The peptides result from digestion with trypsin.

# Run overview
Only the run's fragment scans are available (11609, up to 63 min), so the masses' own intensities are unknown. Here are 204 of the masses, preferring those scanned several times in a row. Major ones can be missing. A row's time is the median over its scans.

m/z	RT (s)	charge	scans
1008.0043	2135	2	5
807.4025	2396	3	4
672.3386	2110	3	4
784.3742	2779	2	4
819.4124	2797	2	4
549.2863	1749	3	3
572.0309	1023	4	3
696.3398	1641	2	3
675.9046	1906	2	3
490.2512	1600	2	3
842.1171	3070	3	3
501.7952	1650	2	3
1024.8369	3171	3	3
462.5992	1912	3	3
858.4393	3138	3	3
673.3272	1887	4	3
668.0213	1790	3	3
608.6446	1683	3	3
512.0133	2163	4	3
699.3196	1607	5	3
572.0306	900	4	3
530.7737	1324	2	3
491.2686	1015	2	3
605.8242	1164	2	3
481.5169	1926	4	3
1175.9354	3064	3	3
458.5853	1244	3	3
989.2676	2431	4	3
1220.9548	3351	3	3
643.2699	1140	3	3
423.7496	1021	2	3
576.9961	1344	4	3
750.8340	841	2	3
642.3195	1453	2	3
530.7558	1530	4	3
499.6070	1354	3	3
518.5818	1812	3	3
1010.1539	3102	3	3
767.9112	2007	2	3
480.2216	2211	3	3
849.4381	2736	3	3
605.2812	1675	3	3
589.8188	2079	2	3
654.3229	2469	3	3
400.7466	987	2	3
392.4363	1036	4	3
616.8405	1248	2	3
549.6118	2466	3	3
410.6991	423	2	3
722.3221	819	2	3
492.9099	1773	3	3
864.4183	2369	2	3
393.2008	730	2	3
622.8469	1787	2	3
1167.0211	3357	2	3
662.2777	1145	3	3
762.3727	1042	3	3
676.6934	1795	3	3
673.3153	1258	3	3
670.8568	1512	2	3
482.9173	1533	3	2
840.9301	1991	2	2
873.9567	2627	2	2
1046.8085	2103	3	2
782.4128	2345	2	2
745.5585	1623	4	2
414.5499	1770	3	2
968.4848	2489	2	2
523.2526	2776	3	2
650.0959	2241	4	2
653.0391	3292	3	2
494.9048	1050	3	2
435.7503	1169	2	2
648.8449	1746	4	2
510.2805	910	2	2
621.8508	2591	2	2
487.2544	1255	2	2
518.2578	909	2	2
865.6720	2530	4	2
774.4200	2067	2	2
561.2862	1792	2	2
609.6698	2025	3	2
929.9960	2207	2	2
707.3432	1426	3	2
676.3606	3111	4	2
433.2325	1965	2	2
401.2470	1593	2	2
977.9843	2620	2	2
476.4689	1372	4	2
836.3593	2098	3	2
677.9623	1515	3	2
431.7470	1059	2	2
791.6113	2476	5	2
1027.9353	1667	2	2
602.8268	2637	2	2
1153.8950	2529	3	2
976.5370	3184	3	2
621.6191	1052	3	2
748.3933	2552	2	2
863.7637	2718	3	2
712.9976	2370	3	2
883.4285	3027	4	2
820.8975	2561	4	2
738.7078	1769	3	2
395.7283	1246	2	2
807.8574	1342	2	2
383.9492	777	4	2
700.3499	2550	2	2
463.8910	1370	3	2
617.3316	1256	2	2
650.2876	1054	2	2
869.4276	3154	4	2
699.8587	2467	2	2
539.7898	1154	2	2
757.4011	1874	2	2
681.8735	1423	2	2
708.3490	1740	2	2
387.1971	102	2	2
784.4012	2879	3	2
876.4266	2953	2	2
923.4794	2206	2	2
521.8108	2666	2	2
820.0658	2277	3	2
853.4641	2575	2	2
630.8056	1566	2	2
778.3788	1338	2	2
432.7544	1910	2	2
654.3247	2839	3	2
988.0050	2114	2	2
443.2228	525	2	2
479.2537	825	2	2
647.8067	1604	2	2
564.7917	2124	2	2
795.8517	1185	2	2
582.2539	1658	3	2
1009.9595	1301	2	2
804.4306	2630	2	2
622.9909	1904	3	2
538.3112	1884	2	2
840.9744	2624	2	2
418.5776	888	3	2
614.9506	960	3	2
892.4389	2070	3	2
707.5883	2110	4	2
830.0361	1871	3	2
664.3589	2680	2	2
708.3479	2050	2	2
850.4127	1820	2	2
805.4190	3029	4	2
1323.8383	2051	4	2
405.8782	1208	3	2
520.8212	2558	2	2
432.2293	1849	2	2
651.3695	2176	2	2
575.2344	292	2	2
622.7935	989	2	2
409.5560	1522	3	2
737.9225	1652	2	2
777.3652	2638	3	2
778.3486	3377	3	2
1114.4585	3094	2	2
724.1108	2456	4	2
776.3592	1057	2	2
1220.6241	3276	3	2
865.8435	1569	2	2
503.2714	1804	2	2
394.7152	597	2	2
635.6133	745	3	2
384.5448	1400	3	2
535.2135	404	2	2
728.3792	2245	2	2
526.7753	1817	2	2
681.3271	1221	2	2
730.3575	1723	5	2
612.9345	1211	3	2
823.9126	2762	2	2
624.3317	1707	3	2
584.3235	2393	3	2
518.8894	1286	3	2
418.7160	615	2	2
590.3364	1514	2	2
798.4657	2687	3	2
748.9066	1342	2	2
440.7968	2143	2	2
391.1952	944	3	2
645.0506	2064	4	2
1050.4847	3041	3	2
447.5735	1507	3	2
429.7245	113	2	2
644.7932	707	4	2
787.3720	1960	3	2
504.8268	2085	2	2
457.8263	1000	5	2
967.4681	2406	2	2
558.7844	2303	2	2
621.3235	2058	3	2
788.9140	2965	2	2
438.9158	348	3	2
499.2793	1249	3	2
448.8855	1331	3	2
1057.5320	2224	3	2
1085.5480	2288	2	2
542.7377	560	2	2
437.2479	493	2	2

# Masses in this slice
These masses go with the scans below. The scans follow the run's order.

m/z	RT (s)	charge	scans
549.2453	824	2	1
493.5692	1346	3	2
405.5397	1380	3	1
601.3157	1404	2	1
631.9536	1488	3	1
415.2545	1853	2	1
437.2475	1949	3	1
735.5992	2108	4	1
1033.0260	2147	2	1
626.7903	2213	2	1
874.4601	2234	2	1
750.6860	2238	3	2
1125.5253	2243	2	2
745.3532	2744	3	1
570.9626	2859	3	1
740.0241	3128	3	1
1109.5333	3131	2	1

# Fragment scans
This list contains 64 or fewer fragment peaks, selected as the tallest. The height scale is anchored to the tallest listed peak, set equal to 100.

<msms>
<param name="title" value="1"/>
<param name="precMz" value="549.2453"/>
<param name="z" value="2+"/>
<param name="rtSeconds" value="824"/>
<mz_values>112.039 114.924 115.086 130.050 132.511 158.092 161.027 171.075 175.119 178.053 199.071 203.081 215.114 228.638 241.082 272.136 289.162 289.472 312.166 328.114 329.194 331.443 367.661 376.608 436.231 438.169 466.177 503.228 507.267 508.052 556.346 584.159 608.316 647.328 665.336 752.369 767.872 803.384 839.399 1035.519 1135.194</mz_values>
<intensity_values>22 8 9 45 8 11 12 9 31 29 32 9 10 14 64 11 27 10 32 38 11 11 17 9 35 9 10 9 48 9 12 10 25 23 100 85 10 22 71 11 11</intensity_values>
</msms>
Identified fragments: {"b1": 130.05, "y1-17": 158.09, "y1": 175.12, "y2-17": 215.11, "b2-18": 241.08, "y3-17": 272.14, "y3": 289.16, "b3-18": 328.11, "y4": 436.23, "y5": 507.27, "y6": 608.32, "y7-18": 647.33, "y7": 665.34, "y8": 752.37, "y9": 839.40}
Rank 1: (ac)-SESSGTAFGGR
Reliability: 0.99

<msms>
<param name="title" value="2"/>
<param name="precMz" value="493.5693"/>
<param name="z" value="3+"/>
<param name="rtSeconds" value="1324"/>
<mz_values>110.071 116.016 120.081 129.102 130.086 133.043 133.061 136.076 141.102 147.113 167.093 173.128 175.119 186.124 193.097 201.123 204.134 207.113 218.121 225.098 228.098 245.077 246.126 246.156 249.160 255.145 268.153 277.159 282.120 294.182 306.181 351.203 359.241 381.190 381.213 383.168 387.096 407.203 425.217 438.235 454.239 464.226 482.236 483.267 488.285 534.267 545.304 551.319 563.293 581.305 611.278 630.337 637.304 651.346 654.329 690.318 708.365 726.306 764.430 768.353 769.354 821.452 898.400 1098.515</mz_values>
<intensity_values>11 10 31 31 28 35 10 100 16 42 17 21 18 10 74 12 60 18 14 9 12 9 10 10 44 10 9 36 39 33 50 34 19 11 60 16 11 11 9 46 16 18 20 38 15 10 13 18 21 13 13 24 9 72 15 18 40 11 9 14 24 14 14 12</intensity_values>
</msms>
Identified fragments: {"imm H": 110.07, "imm F": 120.08, "y1-18": 129.10, "y1-17": 130.09, "imm C(cam)": 133.04, "y1": 147.11, "y2-17": 277.16, "y2": 294.18, "b3": 381.19, "y3": 381.21, "int. SH(cam)T": 383.17, "a4": 454.24, "b4-18": 464.23, "b4": 482.24, "b5-18": 563.29, "b5": 581.31, "y5-17": 637.30, "y5": 654.33, "y11^2": 690.32, "y6": 769.35, "y7": 898.40, "y9": 1098.52}
Rank 1: VSH(cam)TVEDC(cam)LSFK
Reliability: 0.65
Other possibilities: (cam)-VSHTVEDC(cam)LSFK (confidence 0.10)

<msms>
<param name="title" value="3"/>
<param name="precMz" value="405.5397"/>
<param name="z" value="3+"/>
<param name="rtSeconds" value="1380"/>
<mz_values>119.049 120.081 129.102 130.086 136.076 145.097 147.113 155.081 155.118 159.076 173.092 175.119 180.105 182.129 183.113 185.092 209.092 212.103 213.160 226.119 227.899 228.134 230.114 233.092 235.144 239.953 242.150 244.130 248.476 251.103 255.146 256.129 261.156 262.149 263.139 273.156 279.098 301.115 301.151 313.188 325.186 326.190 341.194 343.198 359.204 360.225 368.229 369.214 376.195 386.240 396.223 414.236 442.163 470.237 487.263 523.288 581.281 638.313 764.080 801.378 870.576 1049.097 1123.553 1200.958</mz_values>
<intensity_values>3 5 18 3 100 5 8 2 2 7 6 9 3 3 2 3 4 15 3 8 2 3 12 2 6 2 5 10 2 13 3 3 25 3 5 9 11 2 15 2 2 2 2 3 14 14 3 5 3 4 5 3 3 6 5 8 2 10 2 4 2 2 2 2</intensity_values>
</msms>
Identified fragments: {"y1-18": 129.10, "y1-17": 130.09, "imm Y": 136.08, "a2": 145.10, "y1": 147.11, "b2-18": 155.08, "int. TG": 159.08, "b2": 173.09, "b3-18": 212.10, "b3": 230.11, "int. YV-28": 235.14, "int. GAL": 242.15, "y2-17": 244.13, "int. YD-28": 251.10, "y2": 261.16, "y4^2": 262.15, "int. YV": 263.14, "a4": 273.16, "int. YD": 279.10, "b4": 301.15, "y3-17": 343.20, "y3": 360.23, "a5": 386.24, "b5-18": 396.22, "b5": 414.24, "int. YDY": 442.16, "y4": 523.29, "y5": 638.31, "y6": 801.38}
Rank 1: ATGALYDYVNK
Reliability: 0.99

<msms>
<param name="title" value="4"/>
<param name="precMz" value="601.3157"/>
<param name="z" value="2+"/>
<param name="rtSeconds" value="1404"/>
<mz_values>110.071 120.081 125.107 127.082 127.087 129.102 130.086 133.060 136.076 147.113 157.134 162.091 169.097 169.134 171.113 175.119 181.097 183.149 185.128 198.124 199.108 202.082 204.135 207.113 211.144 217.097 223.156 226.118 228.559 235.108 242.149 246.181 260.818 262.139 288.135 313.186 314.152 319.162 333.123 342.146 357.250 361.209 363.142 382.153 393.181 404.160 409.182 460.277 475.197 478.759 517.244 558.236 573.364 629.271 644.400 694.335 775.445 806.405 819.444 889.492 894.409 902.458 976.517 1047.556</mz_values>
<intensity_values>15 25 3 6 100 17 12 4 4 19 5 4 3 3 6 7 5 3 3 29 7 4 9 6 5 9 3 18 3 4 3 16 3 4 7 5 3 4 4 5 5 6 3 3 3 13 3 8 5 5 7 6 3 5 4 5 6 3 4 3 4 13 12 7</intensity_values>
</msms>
Identified fragments: no ion series assigned
Rank 1: not identified

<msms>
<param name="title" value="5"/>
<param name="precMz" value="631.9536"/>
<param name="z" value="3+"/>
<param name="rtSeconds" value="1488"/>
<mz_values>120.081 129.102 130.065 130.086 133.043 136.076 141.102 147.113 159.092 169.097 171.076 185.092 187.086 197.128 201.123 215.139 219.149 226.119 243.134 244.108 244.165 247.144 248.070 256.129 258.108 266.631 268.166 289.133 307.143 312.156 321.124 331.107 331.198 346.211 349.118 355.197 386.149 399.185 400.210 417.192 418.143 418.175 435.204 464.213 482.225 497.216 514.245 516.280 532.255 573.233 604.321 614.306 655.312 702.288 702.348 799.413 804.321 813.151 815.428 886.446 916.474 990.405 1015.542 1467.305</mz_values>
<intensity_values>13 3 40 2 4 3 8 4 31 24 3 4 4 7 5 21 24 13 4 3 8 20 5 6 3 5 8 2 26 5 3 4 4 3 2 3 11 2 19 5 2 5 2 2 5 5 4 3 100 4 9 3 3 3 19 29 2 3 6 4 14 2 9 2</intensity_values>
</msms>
Identified fragments: {"y1-18": 129.10, "y1-17": 130.09, "imm C(cam)": 133.04, "int. PA-28": 141.10, "y1": 147.11, "imm W": 159.09, "int. PA": 169.10, "int. SP": 185.09, "int. VP": 197.13, "int. LS": 201.12, "a2": 215.14, "int. PQ": 226.12, "b2": 243.13, "int. GW": 244.11, "int. SC(cam)": 248.07, "int. SPA": 256.13, "y4^2": 266.63, "int. PAV": 268.17, "y2-18": 289.13, "y2": 307.14, "b3-18": 312.16, "int. SC(cam)T-18": 331.11, "int. SC(cam)T": 349.12, "int. SPAV": 355.20, "int. PQC(cam)": 386.15, "y7^2": 400.21, "y3-18": 417.19, "y3-17": 418.18, "y3": 435.20, "y4-18": 514.25, "y4": 532.26, "b5-18": 573.23, "y7": 799.41, "b8-18": 804.32, "y8": 886.45, "b9-18": 990.41}
Rank 1: ELSC(cam)TSSGWSPAVPQC(cam)K
Reliability: 0.99

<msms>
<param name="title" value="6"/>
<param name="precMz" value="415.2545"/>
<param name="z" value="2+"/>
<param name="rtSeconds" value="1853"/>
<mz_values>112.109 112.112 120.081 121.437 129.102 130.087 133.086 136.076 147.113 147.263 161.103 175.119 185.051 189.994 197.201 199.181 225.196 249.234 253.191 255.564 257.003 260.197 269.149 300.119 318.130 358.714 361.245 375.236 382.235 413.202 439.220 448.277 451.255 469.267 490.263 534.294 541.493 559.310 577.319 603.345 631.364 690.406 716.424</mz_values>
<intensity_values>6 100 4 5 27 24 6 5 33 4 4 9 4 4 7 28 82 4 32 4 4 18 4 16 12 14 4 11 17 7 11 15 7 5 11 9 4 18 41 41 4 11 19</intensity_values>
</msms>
Identified fragments: {"a1": 112.11, "y1-18": 129.10, "y1-17": 130.09, "y1": 147.11, "a2": 225.20, "b2": 253.19, "y2": 260.20, "int. EST-18": 300.12, "int. EST": 318.13, "y3": 361.25, "b3": 382.24, "y4": 448.28, "b4-18": 451.26, "b4": 469.27, "y5-18": 559.31, "y5": 577.32, "y6": 690.41}
Rank 1: (+26)-ILESTLK
Reliability: 0.85

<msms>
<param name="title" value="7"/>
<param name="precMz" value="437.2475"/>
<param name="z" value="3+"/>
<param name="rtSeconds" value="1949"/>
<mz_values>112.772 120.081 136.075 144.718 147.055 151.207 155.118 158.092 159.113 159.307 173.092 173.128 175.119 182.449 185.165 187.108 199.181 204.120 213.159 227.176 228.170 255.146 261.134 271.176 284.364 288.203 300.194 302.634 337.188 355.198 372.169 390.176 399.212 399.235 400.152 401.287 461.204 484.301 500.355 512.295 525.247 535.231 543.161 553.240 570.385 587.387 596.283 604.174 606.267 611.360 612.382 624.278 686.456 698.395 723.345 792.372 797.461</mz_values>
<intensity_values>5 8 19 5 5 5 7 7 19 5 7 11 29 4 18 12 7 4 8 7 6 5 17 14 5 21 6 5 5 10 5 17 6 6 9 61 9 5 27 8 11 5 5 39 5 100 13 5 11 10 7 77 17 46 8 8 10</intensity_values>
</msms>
Identified fragments: {"imm Y": 136.08, "y1-17": 158.09, "int. VS-28": 159.11, "y1": 175.12, "int. VL-28": 185.17, "int. VS": 187.11, "int. LL-28": 199.18, "int. VL": 213.16, "int. LL": 227.18, "b2": 261.13, "y2-17": 271.18, "y2": 288.20, "int. SVL": 300.19, "b3-18": 372.17, "b3": 390.18, "y3": 401.29, "int. PEYA": 461.20, "y4": 500.36, "a4": 525.25, "b4-18": 535.23, "b4": 553.24, "y5": 587.39, "a5": 596.28, "b5-18": 606.27, "b5": 624.28, "y6": 686.46, "b6": 723.35, "b7-18": 792.37}
Rank 1: (+26)-HPEYAVSVLLR
Reliability: 0.75

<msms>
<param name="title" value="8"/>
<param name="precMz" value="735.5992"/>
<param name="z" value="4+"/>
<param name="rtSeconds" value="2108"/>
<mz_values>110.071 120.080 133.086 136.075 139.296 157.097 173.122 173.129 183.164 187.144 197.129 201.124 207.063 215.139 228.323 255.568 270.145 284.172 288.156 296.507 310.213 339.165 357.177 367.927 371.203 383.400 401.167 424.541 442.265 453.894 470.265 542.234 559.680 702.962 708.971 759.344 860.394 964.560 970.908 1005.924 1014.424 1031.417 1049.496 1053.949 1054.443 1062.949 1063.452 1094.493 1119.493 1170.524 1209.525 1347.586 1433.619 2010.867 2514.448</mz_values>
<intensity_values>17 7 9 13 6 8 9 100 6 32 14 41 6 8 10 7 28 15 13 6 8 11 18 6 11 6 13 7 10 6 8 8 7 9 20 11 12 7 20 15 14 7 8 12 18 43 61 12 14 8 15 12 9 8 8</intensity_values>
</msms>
Identified fragments: {"imm H": 110.07, "imm Y": 136.08, "a2": 173.13, "int. LT-28": 187.14, "int. LT-18": 197.13, "b2": 201.12, "int. LT": 215.14, "b3-18": 270.15, "y2": 284.17, "b3": 288.16, "b4-18": 357.18, "y3": 371.20, "int. PSSE": 401.17, "y18^3": 708.97, "y6": 759.34, "y7": 860.39, "y16^2": 970.91, "y17^2": 1014.42, "y18-18^2": 1053.95, "y18-17^2": 1054.44, "y18^2": 1062.95, "y18^2+i": 1063.45, "y9": 1094.49, "y19^2": 1119.49, "y10": 1209.53, "y12": 1433.62}
Rank 1: SLSSILTLPSSEYQSHDAYTC(cam)EVSHK
Reliability: 0.99

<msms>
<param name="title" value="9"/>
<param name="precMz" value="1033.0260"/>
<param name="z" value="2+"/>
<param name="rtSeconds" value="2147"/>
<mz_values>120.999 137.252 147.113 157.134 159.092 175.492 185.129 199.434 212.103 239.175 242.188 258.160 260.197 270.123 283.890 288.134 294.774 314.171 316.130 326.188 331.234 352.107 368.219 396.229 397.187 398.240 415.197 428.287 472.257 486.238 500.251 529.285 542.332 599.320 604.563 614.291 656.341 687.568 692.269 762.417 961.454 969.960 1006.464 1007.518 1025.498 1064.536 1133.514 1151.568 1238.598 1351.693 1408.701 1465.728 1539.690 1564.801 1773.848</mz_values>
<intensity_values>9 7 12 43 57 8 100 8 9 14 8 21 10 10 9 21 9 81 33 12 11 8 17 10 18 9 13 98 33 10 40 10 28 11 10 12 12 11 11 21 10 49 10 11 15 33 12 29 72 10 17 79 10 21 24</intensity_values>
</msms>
Identified fragments: {"y1": 147.11, "imm W": 159.09, "y2-18": 242.19, "y2": 260.20, "y3": 331.23, "y4": 428.29, "int. EWLG": 486.24, "y5": 542.33, "b5": 599.32, "y7": 762.42, "y10": 1007.52, "y11": 1064.54, "y12": 1151.57, "y13": 1238.60, "y14": 1351.69}
Rank 1: LEWLGDISSGGSTGYNPALK
Reliability: 0.90

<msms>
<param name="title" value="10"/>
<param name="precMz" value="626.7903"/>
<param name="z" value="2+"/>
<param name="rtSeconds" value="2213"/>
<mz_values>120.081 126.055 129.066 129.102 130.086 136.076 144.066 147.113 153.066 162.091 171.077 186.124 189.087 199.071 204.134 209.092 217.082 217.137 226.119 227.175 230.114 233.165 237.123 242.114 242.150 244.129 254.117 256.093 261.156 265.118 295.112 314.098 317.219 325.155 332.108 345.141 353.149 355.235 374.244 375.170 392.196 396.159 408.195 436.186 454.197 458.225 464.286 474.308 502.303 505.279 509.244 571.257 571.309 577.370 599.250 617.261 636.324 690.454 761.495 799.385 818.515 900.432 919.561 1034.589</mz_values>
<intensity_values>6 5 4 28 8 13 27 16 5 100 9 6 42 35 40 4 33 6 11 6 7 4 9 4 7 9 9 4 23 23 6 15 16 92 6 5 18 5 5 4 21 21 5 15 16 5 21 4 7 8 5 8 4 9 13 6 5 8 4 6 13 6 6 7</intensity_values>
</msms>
Identified fragments: {"y1-18": 129.10, "y1-17": 130.09, "imm Y": 136.08, "y1": 147.11, "a1": 162.09, "int. YT-28": 237.12, "y2-17": 244.13, "y2": 261.16, "int. YT": 265.12, "int. YM": 295.11, "a2": 325.16, "b2": 353.15, "y3-17": 375.17, "y3": 392.20, "int. TYM": 396.16, "int. YMI": 408.20, "b3-18": 436.19, "b3": 454.20, "y4": 505.28, "int. TYMI": 509.24, "b4-18": 599.25, "b4": 617.26, "y5": 636.32, "y6": 799.39, "y7": 900.43}
Rank 1: (+26)-YYTYMIMNK
Reliability: 0.90

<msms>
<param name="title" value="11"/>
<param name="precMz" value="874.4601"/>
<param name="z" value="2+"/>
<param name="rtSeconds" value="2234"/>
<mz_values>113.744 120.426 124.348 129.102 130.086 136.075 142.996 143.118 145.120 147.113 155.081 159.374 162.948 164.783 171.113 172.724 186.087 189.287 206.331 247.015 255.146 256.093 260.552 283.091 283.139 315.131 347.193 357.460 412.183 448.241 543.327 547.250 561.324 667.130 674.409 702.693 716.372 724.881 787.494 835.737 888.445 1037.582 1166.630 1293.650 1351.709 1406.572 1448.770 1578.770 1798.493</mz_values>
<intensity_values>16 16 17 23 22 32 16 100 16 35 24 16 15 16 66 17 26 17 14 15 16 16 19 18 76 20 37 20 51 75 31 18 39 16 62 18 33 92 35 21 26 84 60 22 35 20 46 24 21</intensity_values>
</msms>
Identified fragments: {"y1-18": 129.10, "y1-17": 130.09, "imm Y": 136.08, "a2": 143.12, "y1": 147.11, "int. PG": 155.08, "b2": 171.11, "int. GQ": 186.09, "int. PGQ": 283.14, "int. GQE": 315.13, "y3": 347.19, "int. EPGQ": 412.18, "y4": 448.24, "y5": 561.32, "y6": 674.41, "y13-17^2": 716.37, "y13^2": 724.88, "y7": 787.49, "y9": 1037.58, "y10": 1166.63, "y12": 1351.71, "y13": 1448.77}
Rank 1: GLEPGQEYSILLTAEK
Reliability: 0.99

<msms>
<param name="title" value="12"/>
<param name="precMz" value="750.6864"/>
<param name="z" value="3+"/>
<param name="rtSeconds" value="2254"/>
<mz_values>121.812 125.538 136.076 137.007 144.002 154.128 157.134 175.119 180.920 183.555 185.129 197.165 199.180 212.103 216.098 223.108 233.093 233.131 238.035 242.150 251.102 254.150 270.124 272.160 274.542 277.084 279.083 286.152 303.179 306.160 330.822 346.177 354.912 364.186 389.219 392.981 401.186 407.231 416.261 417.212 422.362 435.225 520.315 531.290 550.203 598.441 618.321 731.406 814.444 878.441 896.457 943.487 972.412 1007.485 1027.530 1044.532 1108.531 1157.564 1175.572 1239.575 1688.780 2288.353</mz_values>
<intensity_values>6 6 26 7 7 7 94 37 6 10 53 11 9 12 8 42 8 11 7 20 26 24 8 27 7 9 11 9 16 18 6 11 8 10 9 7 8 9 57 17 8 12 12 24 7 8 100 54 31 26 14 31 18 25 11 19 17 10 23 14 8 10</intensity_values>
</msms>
Identified fragments: {"imm Y": 136.08, "a2": 157.13, "y1": 175.12, "b2": 185.13, "int. QS": 216.10, "int. SY-28": 223.11, "int. SY-18": 233.09, "int. LQ": 242.15, "int. SY": 251.10, "b3-18": 254.15, "b3": 272.16, "int. EM(ox)": 277.08, "int. M(ox)M": 279.08, "y2-17": 286.15, "y2": 303.18, "int. LSY-18": 346.18, "int. LSY": 364.19, "a4": 407.23, "y3": 416.26, "b4-18": 417.21, "b4": 435.23, "y4": 531.29, "y5": 618.32, "y6": 731.41, "y7-64": 814.44, "y7": 878.44, "y8-64": 943.49, "y8": 1007.49, "y9-64": 1044.53, "y9": 1108.53, "y10-64": 1175.57, "y10": 1239.58}
Rank 1: ALSYLQSTM(ox)MTEM(ox)LSDLQR
Reliability: 0.95

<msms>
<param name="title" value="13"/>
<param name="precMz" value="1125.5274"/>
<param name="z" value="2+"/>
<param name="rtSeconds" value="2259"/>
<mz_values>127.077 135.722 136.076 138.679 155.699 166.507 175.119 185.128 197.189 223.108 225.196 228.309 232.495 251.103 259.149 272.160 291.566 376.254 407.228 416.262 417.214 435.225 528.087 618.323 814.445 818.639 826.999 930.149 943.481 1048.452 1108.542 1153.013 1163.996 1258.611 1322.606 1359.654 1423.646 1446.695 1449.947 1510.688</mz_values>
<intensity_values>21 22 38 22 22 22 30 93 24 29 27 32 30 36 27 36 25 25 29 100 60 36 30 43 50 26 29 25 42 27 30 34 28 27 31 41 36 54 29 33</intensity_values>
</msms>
Identified fragments: {"imm Y": 136.08, "y1": 175.12, "b2": 185.13, "b3": 272.16, "a4": 407.23, "y3": 416.26, "b4-18": 417.21, "b4": 435.23, "y5": 618.32, "y7-64": 814.45, "y8-64": 943.48, "y9": 1108.54, "y11-64": 1322.61, "y13-64": 1510.69}
Rank 1: ALSYLQSTM(ox)MTEM(ox)LSDLQR
Reliability: 0.45
Other possibilities: ALSYLQSTMM(ox)TEM(ox)LSDLQR (confidence 0.35)

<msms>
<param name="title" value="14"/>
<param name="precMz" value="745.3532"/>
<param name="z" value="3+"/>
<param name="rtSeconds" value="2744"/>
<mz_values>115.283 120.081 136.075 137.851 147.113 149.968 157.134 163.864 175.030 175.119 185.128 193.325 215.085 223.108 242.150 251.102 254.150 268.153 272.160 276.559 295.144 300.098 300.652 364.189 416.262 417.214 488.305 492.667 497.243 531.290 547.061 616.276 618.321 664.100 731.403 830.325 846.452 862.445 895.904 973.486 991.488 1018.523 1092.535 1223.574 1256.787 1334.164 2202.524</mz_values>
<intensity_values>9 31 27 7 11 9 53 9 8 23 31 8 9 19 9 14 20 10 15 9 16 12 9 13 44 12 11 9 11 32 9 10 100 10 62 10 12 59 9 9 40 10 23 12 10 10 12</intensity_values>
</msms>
Against scan 12, this peptide measures about 16.00 Da lighter. Shared peaks include scan 12's b2, b3, y1, y3, y4, y5 and y6. Shifted by that mass: scan 12's y7 to 862.45, y8 to 991.49, y9 to 1092.54, y10 to 1223.57.
Identified fragments: {"imm Y": 136.08, "a2": 157.13, "y1": 175.12, "b2": 185.13, "int. SY-28": 223.11, "int. LQ": 242.15, "int. SY": 251.10, "b3-18": 254.15, "b3": 272.16, "int. LSY": 364.19, "y3": 416.26, "b4-18": 417.21, "y4": 531.29, "y5": 618.32, "y6": 731.40, "y7": 862.45, "y8": 991.49, "y9": 1092.54, "y10": 1223.57}
Rank 1: ALSYLQSTM(ox)MTEMLSDLQR
Reliability: 0.95

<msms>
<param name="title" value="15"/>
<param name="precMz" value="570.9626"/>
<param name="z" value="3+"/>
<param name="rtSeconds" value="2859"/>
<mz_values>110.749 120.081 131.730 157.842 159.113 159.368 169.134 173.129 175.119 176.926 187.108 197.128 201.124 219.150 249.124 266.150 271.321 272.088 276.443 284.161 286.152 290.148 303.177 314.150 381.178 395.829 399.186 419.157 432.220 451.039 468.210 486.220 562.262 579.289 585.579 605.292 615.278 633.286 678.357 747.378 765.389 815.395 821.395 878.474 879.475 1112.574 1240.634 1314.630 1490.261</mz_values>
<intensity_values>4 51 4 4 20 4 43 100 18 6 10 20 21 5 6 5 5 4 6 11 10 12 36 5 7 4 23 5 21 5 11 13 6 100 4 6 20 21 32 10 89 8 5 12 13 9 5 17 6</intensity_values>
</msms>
Identified fragments: {"imm F": 120.08, "int. VS-28": 159.11, "int. PV-28": 169.13, "a2": 173.13, "y1": 175.12, "int. VS": 187.11, "int. PV": 197.13, "b2": 201.12, "int. PVS-18": 266.15, "int. PVS": 284.16, "y2-17": 286.15, "y4^2": 290.15, "y2": 303.18, "int. PVSD": 399.19, "y3": 432.22, "int. PVSDS": 486.22, "y4-17": 562.26, "y4": 579.29, "int. PVSDSF": 633.29, "y5": 678.36, "y6-18": 747.38, "y6": 765.39, "b8-18": 815.40, "y7": 878.47, "y7+i": 879.48, "y9": 1112.57, "y11": 1314.63}
Rank 1: SLPVSDSFLSVFEQR
Reliability: 0.99

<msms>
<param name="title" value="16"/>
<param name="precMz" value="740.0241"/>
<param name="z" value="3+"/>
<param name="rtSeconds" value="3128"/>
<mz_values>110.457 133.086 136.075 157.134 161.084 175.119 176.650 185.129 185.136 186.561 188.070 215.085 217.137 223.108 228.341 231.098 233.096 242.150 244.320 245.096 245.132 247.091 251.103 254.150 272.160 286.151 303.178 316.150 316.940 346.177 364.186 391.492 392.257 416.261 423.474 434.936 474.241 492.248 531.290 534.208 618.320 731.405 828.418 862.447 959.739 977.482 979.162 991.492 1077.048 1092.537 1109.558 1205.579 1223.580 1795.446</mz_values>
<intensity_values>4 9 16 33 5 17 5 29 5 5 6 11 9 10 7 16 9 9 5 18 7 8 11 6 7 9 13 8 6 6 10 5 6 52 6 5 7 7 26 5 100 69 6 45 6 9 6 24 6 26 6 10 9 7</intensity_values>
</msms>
Compared with scan 14, this peptide measures about 15.99 Da lighter. The peaks in common include that scan's y3, y4, y5, y6, y7, y8, y9 and y10.
Identified fragments: {"imm Y": 136.08, "a2": 157.13, "y1": 175.12, "b2": 185.13, "int. TM-18": 215.09, "int. ML-28": 217.14, "int. SY-28": 223.11, "int. TE": 231.10, "int. TM": 233.10, "int. LQ": 242.15, "int. ML": 245.13, "int. SY": 251.10, "b3-18": 254.15, "b3": 272.16, "y2-17": 286.15, "y2": 303.18, "int. LSD": 316.15, "int. LSY-18": 346.18, "int. LSY": 364.19, "y3": 416.26, "int. SYLQ": 492.25, "y4": 531.29, "y5": 618.32, "y6": 731.41, "y7": 862.45, "b9-18": 977.48, "y8": 991.49, "y9": 1092.54, "y10": 1223.58}
Rank 1: ALSYLQSTMMTEMLSDLQR
Reliability: 0.99

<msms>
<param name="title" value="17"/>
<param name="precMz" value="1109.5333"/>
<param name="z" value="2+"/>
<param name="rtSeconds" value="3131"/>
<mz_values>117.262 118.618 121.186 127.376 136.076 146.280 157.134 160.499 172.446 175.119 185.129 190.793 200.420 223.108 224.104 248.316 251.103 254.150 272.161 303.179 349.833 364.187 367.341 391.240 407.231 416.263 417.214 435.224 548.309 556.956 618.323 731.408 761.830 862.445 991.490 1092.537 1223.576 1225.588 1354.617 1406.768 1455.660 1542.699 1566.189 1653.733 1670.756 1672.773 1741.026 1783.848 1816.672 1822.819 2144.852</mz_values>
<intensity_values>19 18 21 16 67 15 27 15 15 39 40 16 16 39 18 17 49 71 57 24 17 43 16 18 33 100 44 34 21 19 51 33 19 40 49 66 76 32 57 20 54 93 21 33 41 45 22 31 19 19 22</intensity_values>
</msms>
The same neutral mass as scan 16, in a different charge state and at about the same time. Recurring here: that scan's y2, y3, y5, y6, y7, y8, y9 and y10.
Identified fragments: {"imm Y": 136.08, "a2": 157.13, "y1": 175.12, "b2": 185.13, "int. SY-28": 223.11, "int. SY": 251.10, "b3-18": 254.15, "b3": 272.16, "y2": 303.18, "int. LSY": 364.19, "a4": 407.23, "y3": 416.26, "b4-18": 417.21, "b4": 435.22, "b5": 548.31, "y5": 618.32, "y6": 731.41, "y7": 862.45, "y8": 991.49, "y9": 1092.54, "y10": 1223.58, "y11": 1354.62, "y12": 1455.66, "y13": 1542.70, "y14-17": 1653.73, "y14": 1670.76, "y15": 1783.85}
Rank 1: ALSYLQSTMMTEMLSDLQR
Reliability: 0.99

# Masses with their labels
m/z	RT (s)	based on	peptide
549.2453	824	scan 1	(ac)-SESSGTAFGGR
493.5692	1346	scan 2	VSH(cam)TVEDC(cam)LSFK (uncertain)
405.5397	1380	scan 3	ATGALYDYVNK
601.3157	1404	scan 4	not assigned
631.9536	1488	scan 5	ELSC(cam)TSSGWSPAVPQC(cam)K
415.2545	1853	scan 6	(+26)-ILESTLK
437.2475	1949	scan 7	(+26)-HPEYAVSVLLR (uncertain)
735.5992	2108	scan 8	SLSSILTLPSSEYQSHDAYTC(cam)EVSHK
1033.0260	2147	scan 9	LEWLGDISSGGSTGYNPALK
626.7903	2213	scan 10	(+26)-YYTYMIMNK
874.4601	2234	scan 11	GLEPGQEYSILLTAEK
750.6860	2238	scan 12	ALSYLQSTM(ox)MTEM(ox)LSDLQR
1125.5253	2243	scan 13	ALSYLQSTM(ox)MTEM(ox)LSDLQR (site uncertain)
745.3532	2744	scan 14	ALSYLQSTM(ox)MTEMLSDLQR
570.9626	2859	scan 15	SLPVSDSFLSVFEQR
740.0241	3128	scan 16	ALSYLQSTMMTEMLSDLQR
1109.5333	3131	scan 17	ALSYLQSTMMTEMLSDLQR